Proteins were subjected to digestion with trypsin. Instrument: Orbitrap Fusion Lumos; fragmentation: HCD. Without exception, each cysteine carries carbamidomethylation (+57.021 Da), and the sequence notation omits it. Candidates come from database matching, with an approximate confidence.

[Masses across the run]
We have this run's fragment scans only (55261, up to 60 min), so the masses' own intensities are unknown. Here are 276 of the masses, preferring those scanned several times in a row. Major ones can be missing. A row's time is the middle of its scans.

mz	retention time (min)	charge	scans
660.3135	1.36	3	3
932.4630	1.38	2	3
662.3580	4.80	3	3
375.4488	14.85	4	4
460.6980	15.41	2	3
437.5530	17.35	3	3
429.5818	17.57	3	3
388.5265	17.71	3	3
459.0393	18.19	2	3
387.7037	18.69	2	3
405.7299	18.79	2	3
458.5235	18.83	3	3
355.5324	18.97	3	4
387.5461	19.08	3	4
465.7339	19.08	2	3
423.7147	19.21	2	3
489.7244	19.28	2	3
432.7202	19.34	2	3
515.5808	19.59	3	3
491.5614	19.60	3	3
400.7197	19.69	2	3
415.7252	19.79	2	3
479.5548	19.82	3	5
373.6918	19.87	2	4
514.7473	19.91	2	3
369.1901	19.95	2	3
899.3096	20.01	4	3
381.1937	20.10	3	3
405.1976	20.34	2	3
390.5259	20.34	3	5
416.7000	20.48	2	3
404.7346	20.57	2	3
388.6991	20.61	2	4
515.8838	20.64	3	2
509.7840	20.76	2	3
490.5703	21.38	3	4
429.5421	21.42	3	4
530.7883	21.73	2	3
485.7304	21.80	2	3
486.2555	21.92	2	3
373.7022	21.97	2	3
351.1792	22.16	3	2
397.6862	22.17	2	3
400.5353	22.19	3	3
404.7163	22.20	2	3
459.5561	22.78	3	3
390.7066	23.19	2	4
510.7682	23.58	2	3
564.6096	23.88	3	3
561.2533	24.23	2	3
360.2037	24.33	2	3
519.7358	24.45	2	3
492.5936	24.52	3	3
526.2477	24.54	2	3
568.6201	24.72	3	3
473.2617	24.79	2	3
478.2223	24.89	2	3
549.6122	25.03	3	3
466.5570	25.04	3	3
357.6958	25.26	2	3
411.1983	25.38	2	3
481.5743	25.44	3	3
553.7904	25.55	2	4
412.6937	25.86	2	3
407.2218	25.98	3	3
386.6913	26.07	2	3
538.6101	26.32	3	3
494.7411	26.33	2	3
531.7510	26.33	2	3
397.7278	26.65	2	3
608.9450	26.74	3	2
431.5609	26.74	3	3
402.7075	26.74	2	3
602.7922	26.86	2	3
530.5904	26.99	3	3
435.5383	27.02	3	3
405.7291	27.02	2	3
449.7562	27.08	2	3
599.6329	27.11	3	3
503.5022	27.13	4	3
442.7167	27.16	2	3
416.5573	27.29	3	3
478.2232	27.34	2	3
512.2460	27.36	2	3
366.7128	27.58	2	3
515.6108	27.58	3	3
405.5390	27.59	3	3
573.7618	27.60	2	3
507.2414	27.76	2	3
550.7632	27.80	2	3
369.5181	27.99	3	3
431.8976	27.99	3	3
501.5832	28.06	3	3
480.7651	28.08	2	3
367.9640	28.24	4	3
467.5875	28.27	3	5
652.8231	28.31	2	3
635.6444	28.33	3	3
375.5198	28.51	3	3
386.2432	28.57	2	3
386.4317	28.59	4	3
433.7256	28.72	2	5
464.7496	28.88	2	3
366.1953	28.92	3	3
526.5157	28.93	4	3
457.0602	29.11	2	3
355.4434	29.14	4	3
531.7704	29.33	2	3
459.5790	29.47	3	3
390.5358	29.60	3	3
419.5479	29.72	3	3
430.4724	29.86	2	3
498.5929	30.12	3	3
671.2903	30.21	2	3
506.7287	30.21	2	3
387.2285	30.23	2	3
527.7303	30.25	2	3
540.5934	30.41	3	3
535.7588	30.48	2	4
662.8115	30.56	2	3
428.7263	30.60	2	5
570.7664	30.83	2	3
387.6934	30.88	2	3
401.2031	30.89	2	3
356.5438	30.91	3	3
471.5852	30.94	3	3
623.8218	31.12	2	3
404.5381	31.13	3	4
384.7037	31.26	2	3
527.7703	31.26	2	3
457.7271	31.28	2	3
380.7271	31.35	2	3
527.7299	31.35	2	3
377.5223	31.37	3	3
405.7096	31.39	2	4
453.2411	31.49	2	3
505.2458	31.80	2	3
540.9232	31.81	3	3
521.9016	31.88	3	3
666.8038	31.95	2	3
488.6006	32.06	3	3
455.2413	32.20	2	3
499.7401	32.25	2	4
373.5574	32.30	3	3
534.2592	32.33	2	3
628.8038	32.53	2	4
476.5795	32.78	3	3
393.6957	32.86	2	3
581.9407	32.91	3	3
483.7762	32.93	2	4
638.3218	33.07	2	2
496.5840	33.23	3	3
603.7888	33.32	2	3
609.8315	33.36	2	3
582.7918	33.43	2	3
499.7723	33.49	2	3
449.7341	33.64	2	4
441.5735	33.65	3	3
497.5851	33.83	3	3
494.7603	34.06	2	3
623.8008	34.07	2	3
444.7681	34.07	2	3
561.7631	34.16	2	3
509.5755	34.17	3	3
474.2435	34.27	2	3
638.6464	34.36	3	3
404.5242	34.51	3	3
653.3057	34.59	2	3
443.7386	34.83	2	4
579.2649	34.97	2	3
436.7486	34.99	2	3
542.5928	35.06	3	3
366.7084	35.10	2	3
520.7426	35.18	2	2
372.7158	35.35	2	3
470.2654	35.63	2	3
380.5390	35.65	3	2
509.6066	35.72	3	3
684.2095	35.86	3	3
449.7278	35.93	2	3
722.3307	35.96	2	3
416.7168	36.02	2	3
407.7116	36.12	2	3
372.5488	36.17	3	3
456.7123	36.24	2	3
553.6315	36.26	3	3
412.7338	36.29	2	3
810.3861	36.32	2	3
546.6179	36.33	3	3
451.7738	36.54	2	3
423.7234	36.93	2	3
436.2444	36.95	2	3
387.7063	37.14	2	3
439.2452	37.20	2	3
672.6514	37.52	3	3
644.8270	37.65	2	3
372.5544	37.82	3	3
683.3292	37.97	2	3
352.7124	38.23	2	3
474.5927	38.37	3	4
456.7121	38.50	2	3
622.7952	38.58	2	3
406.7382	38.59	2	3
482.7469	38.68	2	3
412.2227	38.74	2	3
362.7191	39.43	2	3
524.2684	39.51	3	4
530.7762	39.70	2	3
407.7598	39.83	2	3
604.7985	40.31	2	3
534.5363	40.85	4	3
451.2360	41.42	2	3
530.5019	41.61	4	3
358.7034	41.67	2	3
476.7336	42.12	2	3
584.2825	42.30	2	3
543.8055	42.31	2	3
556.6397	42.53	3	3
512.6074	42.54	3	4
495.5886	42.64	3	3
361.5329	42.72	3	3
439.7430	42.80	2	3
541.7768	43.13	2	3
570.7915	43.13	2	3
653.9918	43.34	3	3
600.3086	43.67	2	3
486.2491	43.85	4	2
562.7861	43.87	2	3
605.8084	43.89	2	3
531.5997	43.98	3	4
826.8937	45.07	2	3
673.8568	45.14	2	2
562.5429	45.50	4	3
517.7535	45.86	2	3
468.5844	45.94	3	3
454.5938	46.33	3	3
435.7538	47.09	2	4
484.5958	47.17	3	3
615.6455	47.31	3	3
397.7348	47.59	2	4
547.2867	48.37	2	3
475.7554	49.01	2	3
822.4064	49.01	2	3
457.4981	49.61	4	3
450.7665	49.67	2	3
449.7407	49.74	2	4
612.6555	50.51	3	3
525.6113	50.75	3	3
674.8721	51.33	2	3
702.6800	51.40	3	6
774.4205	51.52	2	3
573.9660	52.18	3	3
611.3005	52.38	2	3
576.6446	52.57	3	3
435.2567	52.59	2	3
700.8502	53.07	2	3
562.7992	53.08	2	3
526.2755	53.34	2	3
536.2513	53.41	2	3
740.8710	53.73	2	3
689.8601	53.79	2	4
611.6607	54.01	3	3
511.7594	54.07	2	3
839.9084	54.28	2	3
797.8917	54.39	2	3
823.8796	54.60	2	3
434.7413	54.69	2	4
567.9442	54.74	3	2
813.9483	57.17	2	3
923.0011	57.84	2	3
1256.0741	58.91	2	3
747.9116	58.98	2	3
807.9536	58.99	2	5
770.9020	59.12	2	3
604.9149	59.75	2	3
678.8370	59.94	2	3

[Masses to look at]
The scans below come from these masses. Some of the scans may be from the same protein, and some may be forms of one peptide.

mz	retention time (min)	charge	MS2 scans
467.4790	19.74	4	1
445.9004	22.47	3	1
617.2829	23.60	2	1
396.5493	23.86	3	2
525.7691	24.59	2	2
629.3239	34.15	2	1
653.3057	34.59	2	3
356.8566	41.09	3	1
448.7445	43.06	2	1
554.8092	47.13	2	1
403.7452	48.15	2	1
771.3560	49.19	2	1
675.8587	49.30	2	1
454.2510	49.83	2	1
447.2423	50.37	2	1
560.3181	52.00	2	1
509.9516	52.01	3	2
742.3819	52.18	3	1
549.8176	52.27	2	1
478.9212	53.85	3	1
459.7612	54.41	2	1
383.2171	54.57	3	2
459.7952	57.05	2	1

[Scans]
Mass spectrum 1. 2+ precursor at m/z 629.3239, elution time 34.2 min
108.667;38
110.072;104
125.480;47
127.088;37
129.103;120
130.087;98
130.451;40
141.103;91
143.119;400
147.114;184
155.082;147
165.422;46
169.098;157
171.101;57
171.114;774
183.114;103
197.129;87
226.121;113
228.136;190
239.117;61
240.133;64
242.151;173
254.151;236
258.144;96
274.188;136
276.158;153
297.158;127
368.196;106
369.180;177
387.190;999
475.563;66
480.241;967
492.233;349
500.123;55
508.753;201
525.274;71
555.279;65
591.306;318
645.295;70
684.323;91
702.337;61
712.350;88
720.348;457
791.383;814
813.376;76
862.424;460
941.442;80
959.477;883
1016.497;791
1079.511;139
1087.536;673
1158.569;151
Proposed sequence: VAAGPAAEVSEEK [99%]
Explained peaks:
127.088: internal GP-CO
129.103: y1-H2O
130.087: y1-NH3
141.103: internal PA-CO
143.119: a2
147.114: y1
155.082: internal GP
169.098: internal PA
171.114: b2
226.121: internal AGP
242.151: b3
258.144: y2-H2O
276.158: y2
297.158: internal AAGP
369.180: internal PAAE
387.190: y3-H2O
480.241: y9^2
492.233: y4
508.753: y10^2
555.279: internal PAAEVS
591.306: y5
702.337: y6-H2O
720.348: y6
791.383: y7
862.424: y8
959.477: y9
1016.497: y10
1087.536: y11
1158.569: y12

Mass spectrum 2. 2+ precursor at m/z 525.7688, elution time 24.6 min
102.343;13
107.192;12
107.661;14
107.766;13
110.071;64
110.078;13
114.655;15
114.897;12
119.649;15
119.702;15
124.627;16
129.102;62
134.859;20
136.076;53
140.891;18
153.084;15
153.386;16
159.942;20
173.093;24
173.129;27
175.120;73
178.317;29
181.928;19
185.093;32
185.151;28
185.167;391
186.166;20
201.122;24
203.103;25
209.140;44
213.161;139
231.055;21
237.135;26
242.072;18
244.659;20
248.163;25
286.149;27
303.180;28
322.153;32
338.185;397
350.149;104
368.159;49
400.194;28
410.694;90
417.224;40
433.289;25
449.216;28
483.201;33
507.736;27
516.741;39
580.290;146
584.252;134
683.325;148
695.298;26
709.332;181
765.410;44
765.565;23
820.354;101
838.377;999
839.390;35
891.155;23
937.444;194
Proposed sequence: IVEEYNQR [99%]
Explained peaks:
136.076: imm Y
175.120: y1
185.167: a2
213.161: b2
303.180: y2
400.194: y3-NH3
417.224: y3
580.290: y4
709.332: y5
838.377: y6
937.444: y7

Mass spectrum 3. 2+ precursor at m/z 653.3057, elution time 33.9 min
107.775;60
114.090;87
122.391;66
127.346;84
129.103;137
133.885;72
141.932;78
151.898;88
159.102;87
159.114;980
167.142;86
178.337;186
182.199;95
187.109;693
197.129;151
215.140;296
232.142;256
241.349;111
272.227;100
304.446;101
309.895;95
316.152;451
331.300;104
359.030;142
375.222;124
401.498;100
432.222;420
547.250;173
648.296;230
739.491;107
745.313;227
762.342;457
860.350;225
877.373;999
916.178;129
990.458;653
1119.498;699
Proposed sequence: SVEIN(deam)NTDAEGR [99%]
Explained peaks:
159.114: a2
187.109: b2
232.142: y2
316.152: b3
432.222: y4
547.250: y5
648.296: y6
745.313: y7-NH3
762.342: y7
860.350: y8-NH3
877.373: y8
990.458: y9
1119.498: y10

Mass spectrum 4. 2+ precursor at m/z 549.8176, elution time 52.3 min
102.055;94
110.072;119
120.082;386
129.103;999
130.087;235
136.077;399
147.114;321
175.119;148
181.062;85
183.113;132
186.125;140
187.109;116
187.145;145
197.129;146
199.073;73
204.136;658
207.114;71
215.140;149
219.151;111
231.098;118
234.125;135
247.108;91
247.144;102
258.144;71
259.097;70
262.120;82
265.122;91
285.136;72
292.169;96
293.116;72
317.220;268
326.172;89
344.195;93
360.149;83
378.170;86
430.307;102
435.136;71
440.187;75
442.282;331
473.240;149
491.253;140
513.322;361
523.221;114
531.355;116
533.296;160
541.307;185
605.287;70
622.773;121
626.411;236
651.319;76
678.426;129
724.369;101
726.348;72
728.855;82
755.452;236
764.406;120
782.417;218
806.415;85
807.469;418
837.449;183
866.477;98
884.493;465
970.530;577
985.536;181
Proposed sequence: KYEFTLIGK [99%]
Explained peaks:
102.055: imm E
120.082: imm F
129.103: y1-H2O
130.087: y1-NH3
136.077: imm Y
147.114: y1
186.125: y2-H2O
187.109: y2-NH3
204.136: y2
292.169: b2
317.220: y3
378.170: internal EFT
430.307: y4
440.187: internal YEF
491.253: internal EFTL
531.355: y5
541.307: precursor-NH3^2
651.319: b5-H2O
678.426: y6
764.406: b6-H2O
782.417: b6
807.469: y7
970.530: y8

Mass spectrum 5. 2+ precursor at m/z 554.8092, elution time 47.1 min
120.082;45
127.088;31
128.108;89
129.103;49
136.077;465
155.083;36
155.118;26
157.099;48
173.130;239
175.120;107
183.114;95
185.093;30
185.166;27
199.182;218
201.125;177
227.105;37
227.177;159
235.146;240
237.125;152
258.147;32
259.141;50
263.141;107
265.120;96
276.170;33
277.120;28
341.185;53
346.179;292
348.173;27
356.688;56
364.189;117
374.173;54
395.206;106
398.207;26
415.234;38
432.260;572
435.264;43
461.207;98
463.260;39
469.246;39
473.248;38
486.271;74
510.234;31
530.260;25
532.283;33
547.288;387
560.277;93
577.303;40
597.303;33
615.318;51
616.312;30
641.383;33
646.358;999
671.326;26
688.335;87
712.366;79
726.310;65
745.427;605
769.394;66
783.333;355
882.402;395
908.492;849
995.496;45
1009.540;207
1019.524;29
Proposed sequence: VTYVVDGVTR [99%]
Explained peaks:
129.103: internal GV-CO
136.077: imm Y
157.099: internal GV
173.130: a2
175.120: y1
183.114: b2-H2O
201.125: b2
235.146: internal YV-CO
237.125: internal TY-CO
258.147: internal GVT
259.141: y2-NH3
263.141: internal YV
265.120: internal TY
276.170: y2
346.179: b3-H2O
364.189: b3
415.234: y4-NH3
432.260: y4
435.264: a4
463.260: b4
530.260: y5-NH3
547.288: y5
646.358: y6
745.427: y7
908.492: y8
1009.540: y9
Apparently also in the isolation window: LLVGSEDYGR (2+), giving b2 227.177, y3 395.206, y4 510.234, y6 726.310, y7 783.333, y8 882.402

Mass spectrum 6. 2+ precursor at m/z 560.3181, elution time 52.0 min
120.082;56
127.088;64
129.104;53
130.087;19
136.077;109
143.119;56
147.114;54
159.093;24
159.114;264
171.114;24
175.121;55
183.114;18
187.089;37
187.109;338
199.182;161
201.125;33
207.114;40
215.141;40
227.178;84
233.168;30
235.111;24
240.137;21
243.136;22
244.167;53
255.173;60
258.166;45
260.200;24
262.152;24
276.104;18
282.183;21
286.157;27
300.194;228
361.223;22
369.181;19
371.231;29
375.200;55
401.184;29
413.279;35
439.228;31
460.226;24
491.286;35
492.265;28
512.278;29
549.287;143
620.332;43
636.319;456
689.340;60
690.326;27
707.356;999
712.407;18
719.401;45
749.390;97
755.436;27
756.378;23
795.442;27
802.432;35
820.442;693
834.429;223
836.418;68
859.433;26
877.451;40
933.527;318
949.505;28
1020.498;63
Proposed sequence: SVIIASGMVSR [99%]
Explained peaks:
159.114: a2
175.121: y1
187.109: b2
199.182: internal II-CO
227.178: internal II
262.152: y2
276.104: internal SGM
282.183: b3-H2O
300.194: b3
361.223: y3
413.279: b4
492.265: y4
549.287: y5
636.319: y6
689.340: y7-H2O
690.326: y7-NH3
707.356: y7
802.432: y8-H2O
820.442: y8
933.527: y9

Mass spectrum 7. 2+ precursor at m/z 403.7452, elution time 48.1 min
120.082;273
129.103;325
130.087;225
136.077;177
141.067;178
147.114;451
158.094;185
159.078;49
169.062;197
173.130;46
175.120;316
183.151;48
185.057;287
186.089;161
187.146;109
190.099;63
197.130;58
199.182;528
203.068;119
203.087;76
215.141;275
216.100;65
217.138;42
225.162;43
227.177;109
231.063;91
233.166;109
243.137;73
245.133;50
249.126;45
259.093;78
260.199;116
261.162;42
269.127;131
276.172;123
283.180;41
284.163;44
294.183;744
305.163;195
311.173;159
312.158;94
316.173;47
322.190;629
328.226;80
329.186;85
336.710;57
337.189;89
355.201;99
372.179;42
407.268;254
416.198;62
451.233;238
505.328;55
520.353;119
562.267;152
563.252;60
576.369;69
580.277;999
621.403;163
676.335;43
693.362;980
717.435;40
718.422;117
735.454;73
Proposed sequence: ANTLIFK [99%]
Explained peaks:
120.082: imm F
129.103: y1-H2O
130.087: y1-NH3
147.114: y1
158.094: a2
169.062: b2-NH3
186.089: b2
269.127: b3-H2O
276.172: y2-H2O
294.183: y2
311.173: internal NTL-H2O
328.226: internal TLI
329.186: internal NTL
407.268: y3
520.353: y4
621.403: y5
717.435: y6-H2O
718.422: y6-NH3

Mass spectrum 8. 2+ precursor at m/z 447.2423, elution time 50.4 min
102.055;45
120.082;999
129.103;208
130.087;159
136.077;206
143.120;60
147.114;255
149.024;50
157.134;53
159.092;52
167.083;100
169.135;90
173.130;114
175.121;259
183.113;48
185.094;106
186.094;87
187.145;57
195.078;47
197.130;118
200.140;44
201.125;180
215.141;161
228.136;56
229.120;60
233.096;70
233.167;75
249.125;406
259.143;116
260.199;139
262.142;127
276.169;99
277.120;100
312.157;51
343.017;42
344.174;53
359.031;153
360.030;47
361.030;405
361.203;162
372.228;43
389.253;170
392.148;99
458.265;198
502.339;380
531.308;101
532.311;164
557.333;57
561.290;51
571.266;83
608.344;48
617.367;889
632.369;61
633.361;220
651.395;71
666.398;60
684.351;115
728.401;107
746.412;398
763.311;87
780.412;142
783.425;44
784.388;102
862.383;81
Proposed sequence: FEDLITR [99%]
Explained peaks:
102.055: imm E
120.082: imm F
175.121: y1
187.145: internal IT-CO
197.130: internal IT-H2O
201.125: internal DL-CO
215.141: internal IT
229.120: internal DL
249.125: a2
259.143: y2-NH3
276.169: y2
277.120: b2
372.228: y3-NH3
389.253: y3
392.148: b3
502.339: y4
617.367: y5
728.401: y6-H2O
746.412: y6

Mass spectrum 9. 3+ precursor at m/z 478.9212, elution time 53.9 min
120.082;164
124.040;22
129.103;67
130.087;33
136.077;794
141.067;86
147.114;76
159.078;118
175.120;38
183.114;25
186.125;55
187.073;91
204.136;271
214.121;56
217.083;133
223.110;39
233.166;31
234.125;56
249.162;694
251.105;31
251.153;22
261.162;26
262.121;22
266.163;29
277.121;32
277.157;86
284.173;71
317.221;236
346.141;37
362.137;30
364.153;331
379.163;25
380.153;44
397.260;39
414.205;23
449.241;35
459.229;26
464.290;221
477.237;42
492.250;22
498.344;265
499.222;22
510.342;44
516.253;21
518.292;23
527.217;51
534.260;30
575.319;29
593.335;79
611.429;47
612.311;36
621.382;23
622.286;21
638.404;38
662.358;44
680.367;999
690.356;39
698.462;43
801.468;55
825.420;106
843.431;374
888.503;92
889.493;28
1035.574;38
Proposed sequence: GEVNFSYQIIHK [99%]
Explained peaks:
120.082: imm F
129.103: y1-H2O
130.087: y1-NH3
136.077: imm Y
147.114: y1
159.078: a2
187.073: b2
266.163: y2-H2O
284.173: y2
379.163: internal SYQ
397.260: y3
492.250: internal SYQI
510.342: y4
518.292: y8^2
621.382: y5-NH3
638.404: y5
680.367: y11-H2O^2
801.468: y6
888.503: y7
1035.574: y8
Apparently also in the isolation window: GSNSLPLLR (2+), giving y1 175.120, b4 346.141, y4 498.344, y5 611.429, y6 698.462

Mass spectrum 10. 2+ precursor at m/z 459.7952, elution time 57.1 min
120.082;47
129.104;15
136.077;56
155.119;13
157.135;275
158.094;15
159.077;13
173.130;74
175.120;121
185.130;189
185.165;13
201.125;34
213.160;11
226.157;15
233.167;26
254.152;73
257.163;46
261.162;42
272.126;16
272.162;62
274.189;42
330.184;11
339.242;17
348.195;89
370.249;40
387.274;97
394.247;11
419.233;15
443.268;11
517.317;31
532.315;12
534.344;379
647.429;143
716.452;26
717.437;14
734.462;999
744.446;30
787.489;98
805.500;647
Proposed sequence: IASLFLVR [99%]
Explained peaks:
120.082: imm F
157.135: a2
158.094: y1-NH3
159.077: internal AS
173.130: internal SL-CO
175.120: y1
185.130: b2
185.165: internal LV-CO
201.125: internal SL
213.160: internal LV
233.167: internal LF-CO
254.152: b3-H2O
257.163: y2-NH3
261.162: internal LF
272.162: b3
274.189: y2
330.184: internal SLF-H2O
348.195: internal SLF
370.249: y3-NH3
387.274: y3
394.247: y7-H2O^2
419.233: internal ASLF
517.317: y4-NH3
532.315: b5
534.344: y4
647.429: y5
716.452: y6-H2O
717.437: y6-NH3
734.462: y6
787.489: y7-H2O
805.500: y7

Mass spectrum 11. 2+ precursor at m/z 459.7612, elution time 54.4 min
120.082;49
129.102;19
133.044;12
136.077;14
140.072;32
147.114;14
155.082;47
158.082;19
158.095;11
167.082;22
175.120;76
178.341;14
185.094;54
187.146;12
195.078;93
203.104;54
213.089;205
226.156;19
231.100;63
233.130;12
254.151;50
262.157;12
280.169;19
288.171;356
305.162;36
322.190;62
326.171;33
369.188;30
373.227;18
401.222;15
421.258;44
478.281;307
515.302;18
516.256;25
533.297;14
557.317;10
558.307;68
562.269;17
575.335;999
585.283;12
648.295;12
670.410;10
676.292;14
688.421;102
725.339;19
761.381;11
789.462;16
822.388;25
Proposed sequence: ETLPGVFR [99%]
Explained peaks:
120.082: imm F
155.082: internal PG
158.095: y1-NH3
175.120: y1
203.104: a2
213.089: b2-H2O
231.100: b2
254.151: internal PGV
288.171: y5^2
305.162: y2-NH3
322.190: y2
326.171: b3-H2O
401.222: internal PGVF
421.258: y3
478.281: y4
558.307: y5-NH3
575.335: y5
688.421: y6
789.462: y7

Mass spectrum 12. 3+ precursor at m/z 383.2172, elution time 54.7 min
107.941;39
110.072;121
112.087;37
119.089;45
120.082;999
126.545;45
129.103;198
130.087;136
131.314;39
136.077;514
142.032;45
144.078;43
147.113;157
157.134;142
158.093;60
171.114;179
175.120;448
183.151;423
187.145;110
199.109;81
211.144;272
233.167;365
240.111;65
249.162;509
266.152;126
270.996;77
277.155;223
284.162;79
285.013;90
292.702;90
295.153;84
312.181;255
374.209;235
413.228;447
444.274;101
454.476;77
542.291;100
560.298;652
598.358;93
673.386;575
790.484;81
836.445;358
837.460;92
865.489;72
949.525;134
Proposed sequence: TPLYLFTHR [99%]
Explained peaks:
110.072: imm H
112.087: imm R-NH3
120.082: imm F
136.077: imm Y
158.093: y1-NH3
171.114: a2
175.120: y1
183.151: internal PL-CO
199.109: b2
211.144: internal PL
249.162: internal LY-CO
277.155: internal LY
295.153: y2-NH3
312.181: y2
374.209: internal PLY
413.228: y3
542.291: y4-H2O
560.298: y4
673.386: y5
836.445: y6
949.525: y7

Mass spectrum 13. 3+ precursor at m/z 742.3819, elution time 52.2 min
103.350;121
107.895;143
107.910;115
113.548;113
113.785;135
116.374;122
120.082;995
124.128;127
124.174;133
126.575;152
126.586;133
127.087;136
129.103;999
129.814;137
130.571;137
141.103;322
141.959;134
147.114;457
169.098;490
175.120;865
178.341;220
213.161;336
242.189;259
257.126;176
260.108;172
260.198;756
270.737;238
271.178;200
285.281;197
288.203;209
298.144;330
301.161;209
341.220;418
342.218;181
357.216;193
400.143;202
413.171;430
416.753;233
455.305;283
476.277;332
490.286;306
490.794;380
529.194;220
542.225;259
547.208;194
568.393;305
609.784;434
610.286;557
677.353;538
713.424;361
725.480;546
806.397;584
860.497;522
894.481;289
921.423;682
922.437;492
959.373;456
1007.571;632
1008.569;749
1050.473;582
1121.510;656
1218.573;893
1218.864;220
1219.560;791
Proposed sequence: LKDKVEFFPAEDENSTDIK [90%]
Explained peaks:
120.082: imm F
129.103: y1-H2O
147.114: y1
242.189: b2
260.198: y2
298.144: internal PAE
357.216: b3
413.171: internal PAED
476.277: y4
609.784: y11^2
610.286: y11^2 isotope
677.353: y6
713.424: b6
806.397: y7
860.497: b7
921.423: y8
1007.571: b8
1008.569: b8 isotope
1050.473: y9
1121.510: y10
1218.573: y11

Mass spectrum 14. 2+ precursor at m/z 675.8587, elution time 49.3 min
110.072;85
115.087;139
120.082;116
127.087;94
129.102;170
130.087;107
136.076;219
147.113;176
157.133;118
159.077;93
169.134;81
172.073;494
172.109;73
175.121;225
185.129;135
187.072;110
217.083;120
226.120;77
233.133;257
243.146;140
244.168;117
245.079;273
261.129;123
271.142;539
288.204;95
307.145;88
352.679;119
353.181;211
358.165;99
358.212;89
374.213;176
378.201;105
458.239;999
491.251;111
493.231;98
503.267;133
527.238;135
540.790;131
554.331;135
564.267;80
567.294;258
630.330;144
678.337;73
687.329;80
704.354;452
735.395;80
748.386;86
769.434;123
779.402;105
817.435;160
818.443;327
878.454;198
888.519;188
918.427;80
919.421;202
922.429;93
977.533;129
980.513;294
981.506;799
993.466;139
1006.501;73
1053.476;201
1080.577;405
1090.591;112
Proposed sequence: GNVVYLHGFTSR picked at isotope +1 [99%]
Explained peaks:
110.072: imm H
120.082: imm F
136.076: imm Y
172.073: b2
175.121: y1
243.146: a3
271.142: b3
352.679: y6^2
353.181: b4-NH3
567.294: y5
687.329: y6-NH3
704.354: y6
817.435: y7
818.443: y7 isotope
980.513: y8

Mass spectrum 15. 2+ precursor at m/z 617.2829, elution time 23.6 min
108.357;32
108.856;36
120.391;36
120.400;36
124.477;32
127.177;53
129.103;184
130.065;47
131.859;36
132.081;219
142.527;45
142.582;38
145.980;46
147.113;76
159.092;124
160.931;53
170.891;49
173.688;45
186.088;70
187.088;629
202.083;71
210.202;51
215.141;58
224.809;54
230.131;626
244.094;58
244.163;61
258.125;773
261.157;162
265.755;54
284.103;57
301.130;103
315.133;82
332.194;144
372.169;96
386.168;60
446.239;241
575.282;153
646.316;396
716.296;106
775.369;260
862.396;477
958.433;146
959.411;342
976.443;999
Proposed sequence: AWNSEAENANK [99%]
Explained peaks:
129.103: y1-H2O
147.113: y1
159.092: imm W
186.088: internal NA
202.083: internal NS
230.131: a2
244.094: internal EN
258.125: b2
261.157: y2
301.130: internal WN
315.133: internal AEN
332.194: y3
372.169: b3
386.168: internal AENA
446.239: y4
575.282: y5
646.316: y6
775.369: y7
862.396: y8
958.433: y9-H2O
959.411: y9-NH3
976.443: y9

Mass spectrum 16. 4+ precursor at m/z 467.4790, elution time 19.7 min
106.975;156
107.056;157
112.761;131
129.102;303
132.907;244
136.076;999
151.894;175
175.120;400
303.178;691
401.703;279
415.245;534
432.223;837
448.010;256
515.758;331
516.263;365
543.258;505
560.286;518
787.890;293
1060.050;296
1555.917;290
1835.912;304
Proposed sequence: IQHHASQIDNYQEQR [99%]
Explained peaks:
136.076: imm Y
175.120: y1
303.178: y2
401.703: b7^2
432.223: y3
515.758: b9^2
516.263: b4
543.258: y4-NH3
560.286: y4

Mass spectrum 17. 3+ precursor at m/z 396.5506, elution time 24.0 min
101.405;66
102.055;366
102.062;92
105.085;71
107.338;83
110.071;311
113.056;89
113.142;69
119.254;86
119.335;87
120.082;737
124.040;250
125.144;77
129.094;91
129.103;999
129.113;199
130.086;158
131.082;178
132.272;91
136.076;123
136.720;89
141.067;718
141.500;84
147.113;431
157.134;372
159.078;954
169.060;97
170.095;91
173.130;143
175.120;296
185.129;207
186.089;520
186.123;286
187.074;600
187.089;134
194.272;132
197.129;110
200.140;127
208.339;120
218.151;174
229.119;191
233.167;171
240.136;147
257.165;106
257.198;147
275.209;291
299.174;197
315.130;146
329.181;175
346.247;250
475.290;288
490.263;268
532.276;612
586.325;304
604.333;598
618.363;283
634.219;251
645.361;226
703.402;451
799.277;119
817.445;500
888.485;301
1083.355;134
Proposed sequence: GELANVEEAKK [99%]
Explained peaks:
102.055: imm E
129.103: y1-H2O
130.086: y1-NH3
147.113: y1
159.078: a2
169.060: b2-H2O
187.074: b2
257.198: y2-H2O
275.209: y2
299.174: internal LAN
346.247: y3
475.290: y4
586.325: y5-H2O
604.333: y5
703.402: y6
817.445: y7
888.485: y8

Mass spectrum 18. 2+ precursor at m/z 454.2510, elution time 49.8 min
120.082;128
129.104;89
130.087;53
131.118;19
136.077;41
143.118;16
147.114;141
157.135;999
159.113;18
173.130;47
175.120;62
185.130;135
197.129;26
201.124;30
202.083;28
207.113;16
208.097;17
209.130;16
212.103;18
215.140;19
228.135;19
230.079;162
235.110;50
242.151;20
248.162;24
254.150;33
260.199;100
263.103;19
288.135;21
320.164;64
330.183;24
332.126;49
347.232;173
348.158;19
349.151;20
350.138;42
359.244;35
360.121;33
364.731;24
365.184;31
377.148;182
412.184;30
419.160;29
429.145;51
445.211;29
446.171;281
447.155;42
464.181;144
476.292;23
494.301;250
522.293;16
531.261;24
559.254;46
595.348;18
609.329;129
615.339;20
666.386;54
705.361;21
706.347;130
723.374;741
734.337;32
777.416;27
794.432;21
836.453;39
Proposed sequence: AINDFSIK [99%]
Explained peaks:
120.082: imm F
129.104: y1-H2O
130.087: y1-NH3
147.114: y1
157.135: a2
173.130: internal SI-CO
185.130: b2
201.124: internal SI
202.083: internal ND-CO
207.113: internal FS-CO
228.135: internal IN
230.079: internal ND
235.110: internal FS
260.199: y2
263.103: internal DF
332.126: internal DFS-H2O
347.232: y3
350.138: internal DFS
377.148: internal NDF
464.181: internal NDFS
476.292: y4-H2O
494.301: y4
609.329: y5
705.361: y6-H2O
706.347: y6-NH3
723.374: y6
836.453: y7

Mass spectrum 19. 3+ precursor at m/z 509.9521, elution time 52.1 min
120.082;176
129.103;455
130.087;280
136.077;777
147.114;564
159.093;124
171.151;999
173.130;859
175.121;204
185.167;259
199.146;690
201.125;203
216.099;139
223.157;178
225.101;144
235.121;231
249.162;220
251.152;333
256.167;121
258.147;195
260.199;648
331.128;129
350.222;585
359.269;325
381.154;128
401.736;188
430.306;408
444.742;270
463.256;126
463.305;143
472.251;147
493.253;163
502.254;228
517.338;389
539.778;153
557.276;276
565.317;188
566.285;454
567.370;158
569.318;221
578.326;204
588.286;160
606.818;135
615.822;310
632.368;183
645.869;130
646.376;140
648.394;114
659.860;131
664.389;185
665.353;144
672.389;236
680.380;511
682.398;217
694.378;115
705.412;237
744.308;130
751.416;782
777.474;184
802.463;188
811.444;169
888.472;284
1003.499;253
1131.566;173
Proposed sequence: VVVVGAN(deam)HAGTSFIR [99%]
Explained peaks:
120.082: imm F
171.151: a2
175.121: y1
199.146: b2
256.167: internal VVG
381.154: internal GAN(deam)H
444.742: y8^2
493.253: y9-H2O^2
502.254: y9^2
557.276: y11-H2O^2
566.285: y11^2
606.818: y12-H2O^2
615.822: y12^2
665.353: y13^2
680.380: y6
751.416: y7
888.472: y8
1003.499: y9
1131.566: y11

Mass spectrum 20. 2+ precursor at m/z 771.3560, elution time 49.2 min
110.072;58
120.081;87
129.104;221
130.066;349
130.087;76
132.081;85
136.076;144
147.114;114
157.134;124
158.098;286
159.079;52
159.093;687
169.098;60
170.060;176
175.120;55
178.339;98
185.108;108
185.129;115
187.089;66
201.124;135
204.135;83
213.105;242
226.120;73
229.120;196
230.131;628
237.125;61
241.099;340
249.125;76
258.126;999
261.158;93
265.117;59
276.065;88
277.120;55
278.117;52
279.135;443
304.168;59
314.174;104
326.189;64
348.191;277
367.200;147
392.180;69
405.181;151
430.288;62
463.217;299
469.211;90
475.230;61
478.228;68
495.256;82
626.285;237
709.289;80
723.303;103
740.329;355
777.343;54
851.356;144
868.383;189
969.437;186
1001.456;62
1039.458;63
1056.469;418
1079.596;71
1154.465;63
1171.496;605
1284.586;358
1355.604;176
Proposed sequence: WAIDSTQNYDSNK [99%]
Explained peaks:
129.104: y1-H2O
130.087: y1-NH3
136.076: imm Y
147.114: y1
157.134: internal AI-CO
159.093: imm W
185.129: internal AI
201.124: internal ID-CO
229.120: internal ID
230.131: a2
258.126: b2
261.158: y2
278.117: internal NY
348.191: y3
463.217: y4
626.285: y5
723.303: y6-NH3
740.329: y6
851.356: y7-NH3
868.383: y7
969.437: y8
1056.469: y9
1154.465: y10-NH3
1171.496: y10
1284.586: y11
1355.604: y12

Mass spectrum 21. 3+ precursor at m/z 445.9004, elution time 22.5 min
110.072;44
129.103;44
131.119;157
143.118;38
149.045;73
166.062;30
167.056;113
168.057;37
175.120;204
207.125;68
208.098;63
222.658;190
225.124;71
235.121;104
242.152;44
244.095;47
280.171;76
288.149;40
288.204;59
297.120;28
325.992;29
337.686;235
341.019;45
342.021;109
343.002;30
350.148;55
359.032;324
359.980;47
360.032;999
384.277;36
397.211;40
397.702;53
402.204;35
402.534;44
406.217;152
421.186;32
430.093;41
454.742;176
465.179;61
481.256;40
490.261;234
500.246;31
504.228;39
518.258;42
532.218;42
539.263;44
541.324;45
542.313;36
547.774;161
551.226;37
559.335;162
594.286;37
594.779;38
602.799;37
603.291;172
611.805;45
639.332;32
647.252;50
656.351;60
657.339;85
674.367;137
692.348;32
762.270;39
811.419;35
Proposed sequence: LQDAPHN(deam)DLRR [99%]
Explained peaks:
110.072: imm H
175.120: y1
207.125: internal PH-CO
222.658: y3^2
225.124: b2-NH3
235.121: internal PH
242.152: b2
244.095: internal QD
280.171: y4^2
337.686: y5^2
350.148: internal PHN(deam)
397.211: y6-H2O^2
397.702: y6-NH3^2
406.217: y6^2
421.186: internal DAPH
454.742: y7^2
465.179: internal PHN(deam)D
481.256: y8-H2O^2
490.261: y8^2
539.263: y9-NH3^2
541.324: y4-H2O
542.313: y4-NH3
547.774: y9^2
559.335: y4
602.799: y10-H2O^2
603.291: y10-NH3^2
611.805: y10^2
656.351: y5-H2O
657.339: y5-NH3
674.367: y5
811.419: y6

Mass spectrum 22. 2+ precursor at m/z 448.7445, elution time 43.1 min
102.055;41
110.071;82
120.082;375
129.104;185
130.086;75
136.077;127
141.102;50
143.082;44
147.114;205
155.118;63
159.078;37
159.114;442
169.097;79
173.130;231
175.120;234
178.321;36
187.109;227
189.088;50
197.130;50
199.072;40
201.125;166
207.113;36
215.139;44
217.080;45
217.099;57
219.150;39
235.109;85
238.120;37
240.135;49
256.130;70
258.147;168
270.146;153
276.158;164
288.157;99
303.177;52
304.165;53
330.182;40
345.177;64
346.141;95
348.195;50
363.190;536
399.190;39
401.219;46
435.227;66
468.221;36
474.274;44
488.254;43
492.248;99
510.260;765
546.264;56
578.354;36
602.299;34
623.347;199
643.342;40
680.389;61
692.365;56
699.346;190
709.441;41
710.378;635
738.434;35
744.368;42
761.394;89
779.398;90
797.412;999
Proposed sequence: VSSIFSEK [99%]
Explained peaks:
102.055: imm E
120.082: imm F
129.104: y1-H2O
130.086: y1-NH3
147.114: y1
159.114: a2
169.097: b2-H2O
173.130: internal SI-CO
187.109: b2
201.125: internal SI
207.113: internal FS-CO
217.099: internal FS-H2O
235.109: internal FS
256.130: b3-H2O
258.147: y2-H2O
270.146: internal SSI-H2O
276.158: y2
288.157: internal SSI
330.182: internal SIF-H2O
345.177: y3-H2O
348.195: internal SIF
363.190: y3
435.227: internal SSIF
492.248: y4-H2O
510.260: y4
623.347: y5
692.365: y6-H2O
710.378: y6
779.398: y7-H2O
797.412: y7

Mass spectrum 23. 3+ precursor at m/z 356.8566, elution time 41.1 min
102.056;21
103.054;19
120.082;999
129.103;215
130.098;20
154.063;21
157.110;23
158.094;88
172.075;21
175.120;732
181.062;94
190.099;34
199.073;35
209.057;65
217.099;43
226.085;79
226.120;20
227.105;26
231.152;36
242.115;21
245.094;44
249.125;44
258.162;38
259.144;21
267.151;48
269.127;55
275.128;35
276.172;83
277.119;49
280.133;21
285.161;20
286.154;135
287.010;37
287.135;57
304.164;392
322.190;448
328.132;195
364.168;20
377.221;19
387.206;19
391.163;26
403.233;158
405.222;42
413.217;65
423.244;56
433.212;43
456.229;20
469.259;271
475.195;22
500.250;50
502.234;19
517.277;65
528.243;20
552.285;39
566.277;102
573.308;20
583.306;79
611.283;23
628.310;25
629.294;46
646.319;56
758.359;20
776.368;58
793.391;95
Proposed sequence: FKFENVER [99%]
Explained peaks:
102.056: imm E
120.082: imm F
157.110: y1-H2O
158.094: y1-NH3
175.120: y1
249.125: internal FE-CO
258.162: b2-H2O
259.144: y4^2
276.172: b2
277.119: internal FE
286.154: y2-H2O
287.135: y2-NH3
304.164: y2
391.163: internal FEN
403.233: y3
423.244: b3
500.250: y4-NH3
517.277: y4
552.285: b4
628.310: y5-H2O
629.294: y5-NH3
646.319: y5
776.368: y6-NH3
793.391: y6

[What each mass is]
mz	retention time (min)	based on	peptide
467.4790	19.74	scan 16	IQHHASQIDNYQEQR
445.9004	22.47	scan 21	LQDAPHN(deam)DLRR
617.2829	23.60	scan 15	AWNSEAENANK
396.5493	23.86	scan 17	GELANVEEAKK
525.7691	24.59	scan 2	IVEEYNQR
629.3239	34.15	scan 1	VAAGPAAEVSEEK
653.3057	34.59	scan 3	SVEIN(deam)NTDAEGR
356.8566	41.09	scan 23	FKFENVER
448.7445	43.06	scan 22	VSSIFSEK
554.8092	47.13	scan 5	VTYVVDGVTR
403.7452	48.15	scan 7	ANTLIFK
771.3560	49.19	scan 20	WAIDSTQNYDSNK
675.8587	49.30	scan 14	GNVVYLHGFTSR picked at isotope +1
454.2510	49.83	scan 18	AINDFSIK
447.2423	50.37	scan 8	FEDLITR
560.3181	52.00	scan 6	SVIIASGMVSR
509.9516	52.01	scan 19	VVVVGAN(deam)HAGTSFIR
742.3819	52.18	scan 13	LKDKVEFFPAEDENSTDIK
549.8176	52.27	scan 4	KYEFTLIGK
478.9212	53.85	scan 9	GEVNFSYQIIHK
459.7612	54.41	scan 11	ETLPGVFR
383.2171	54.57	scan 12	TPLYLFTHR
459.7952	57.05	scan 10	IASLFLVR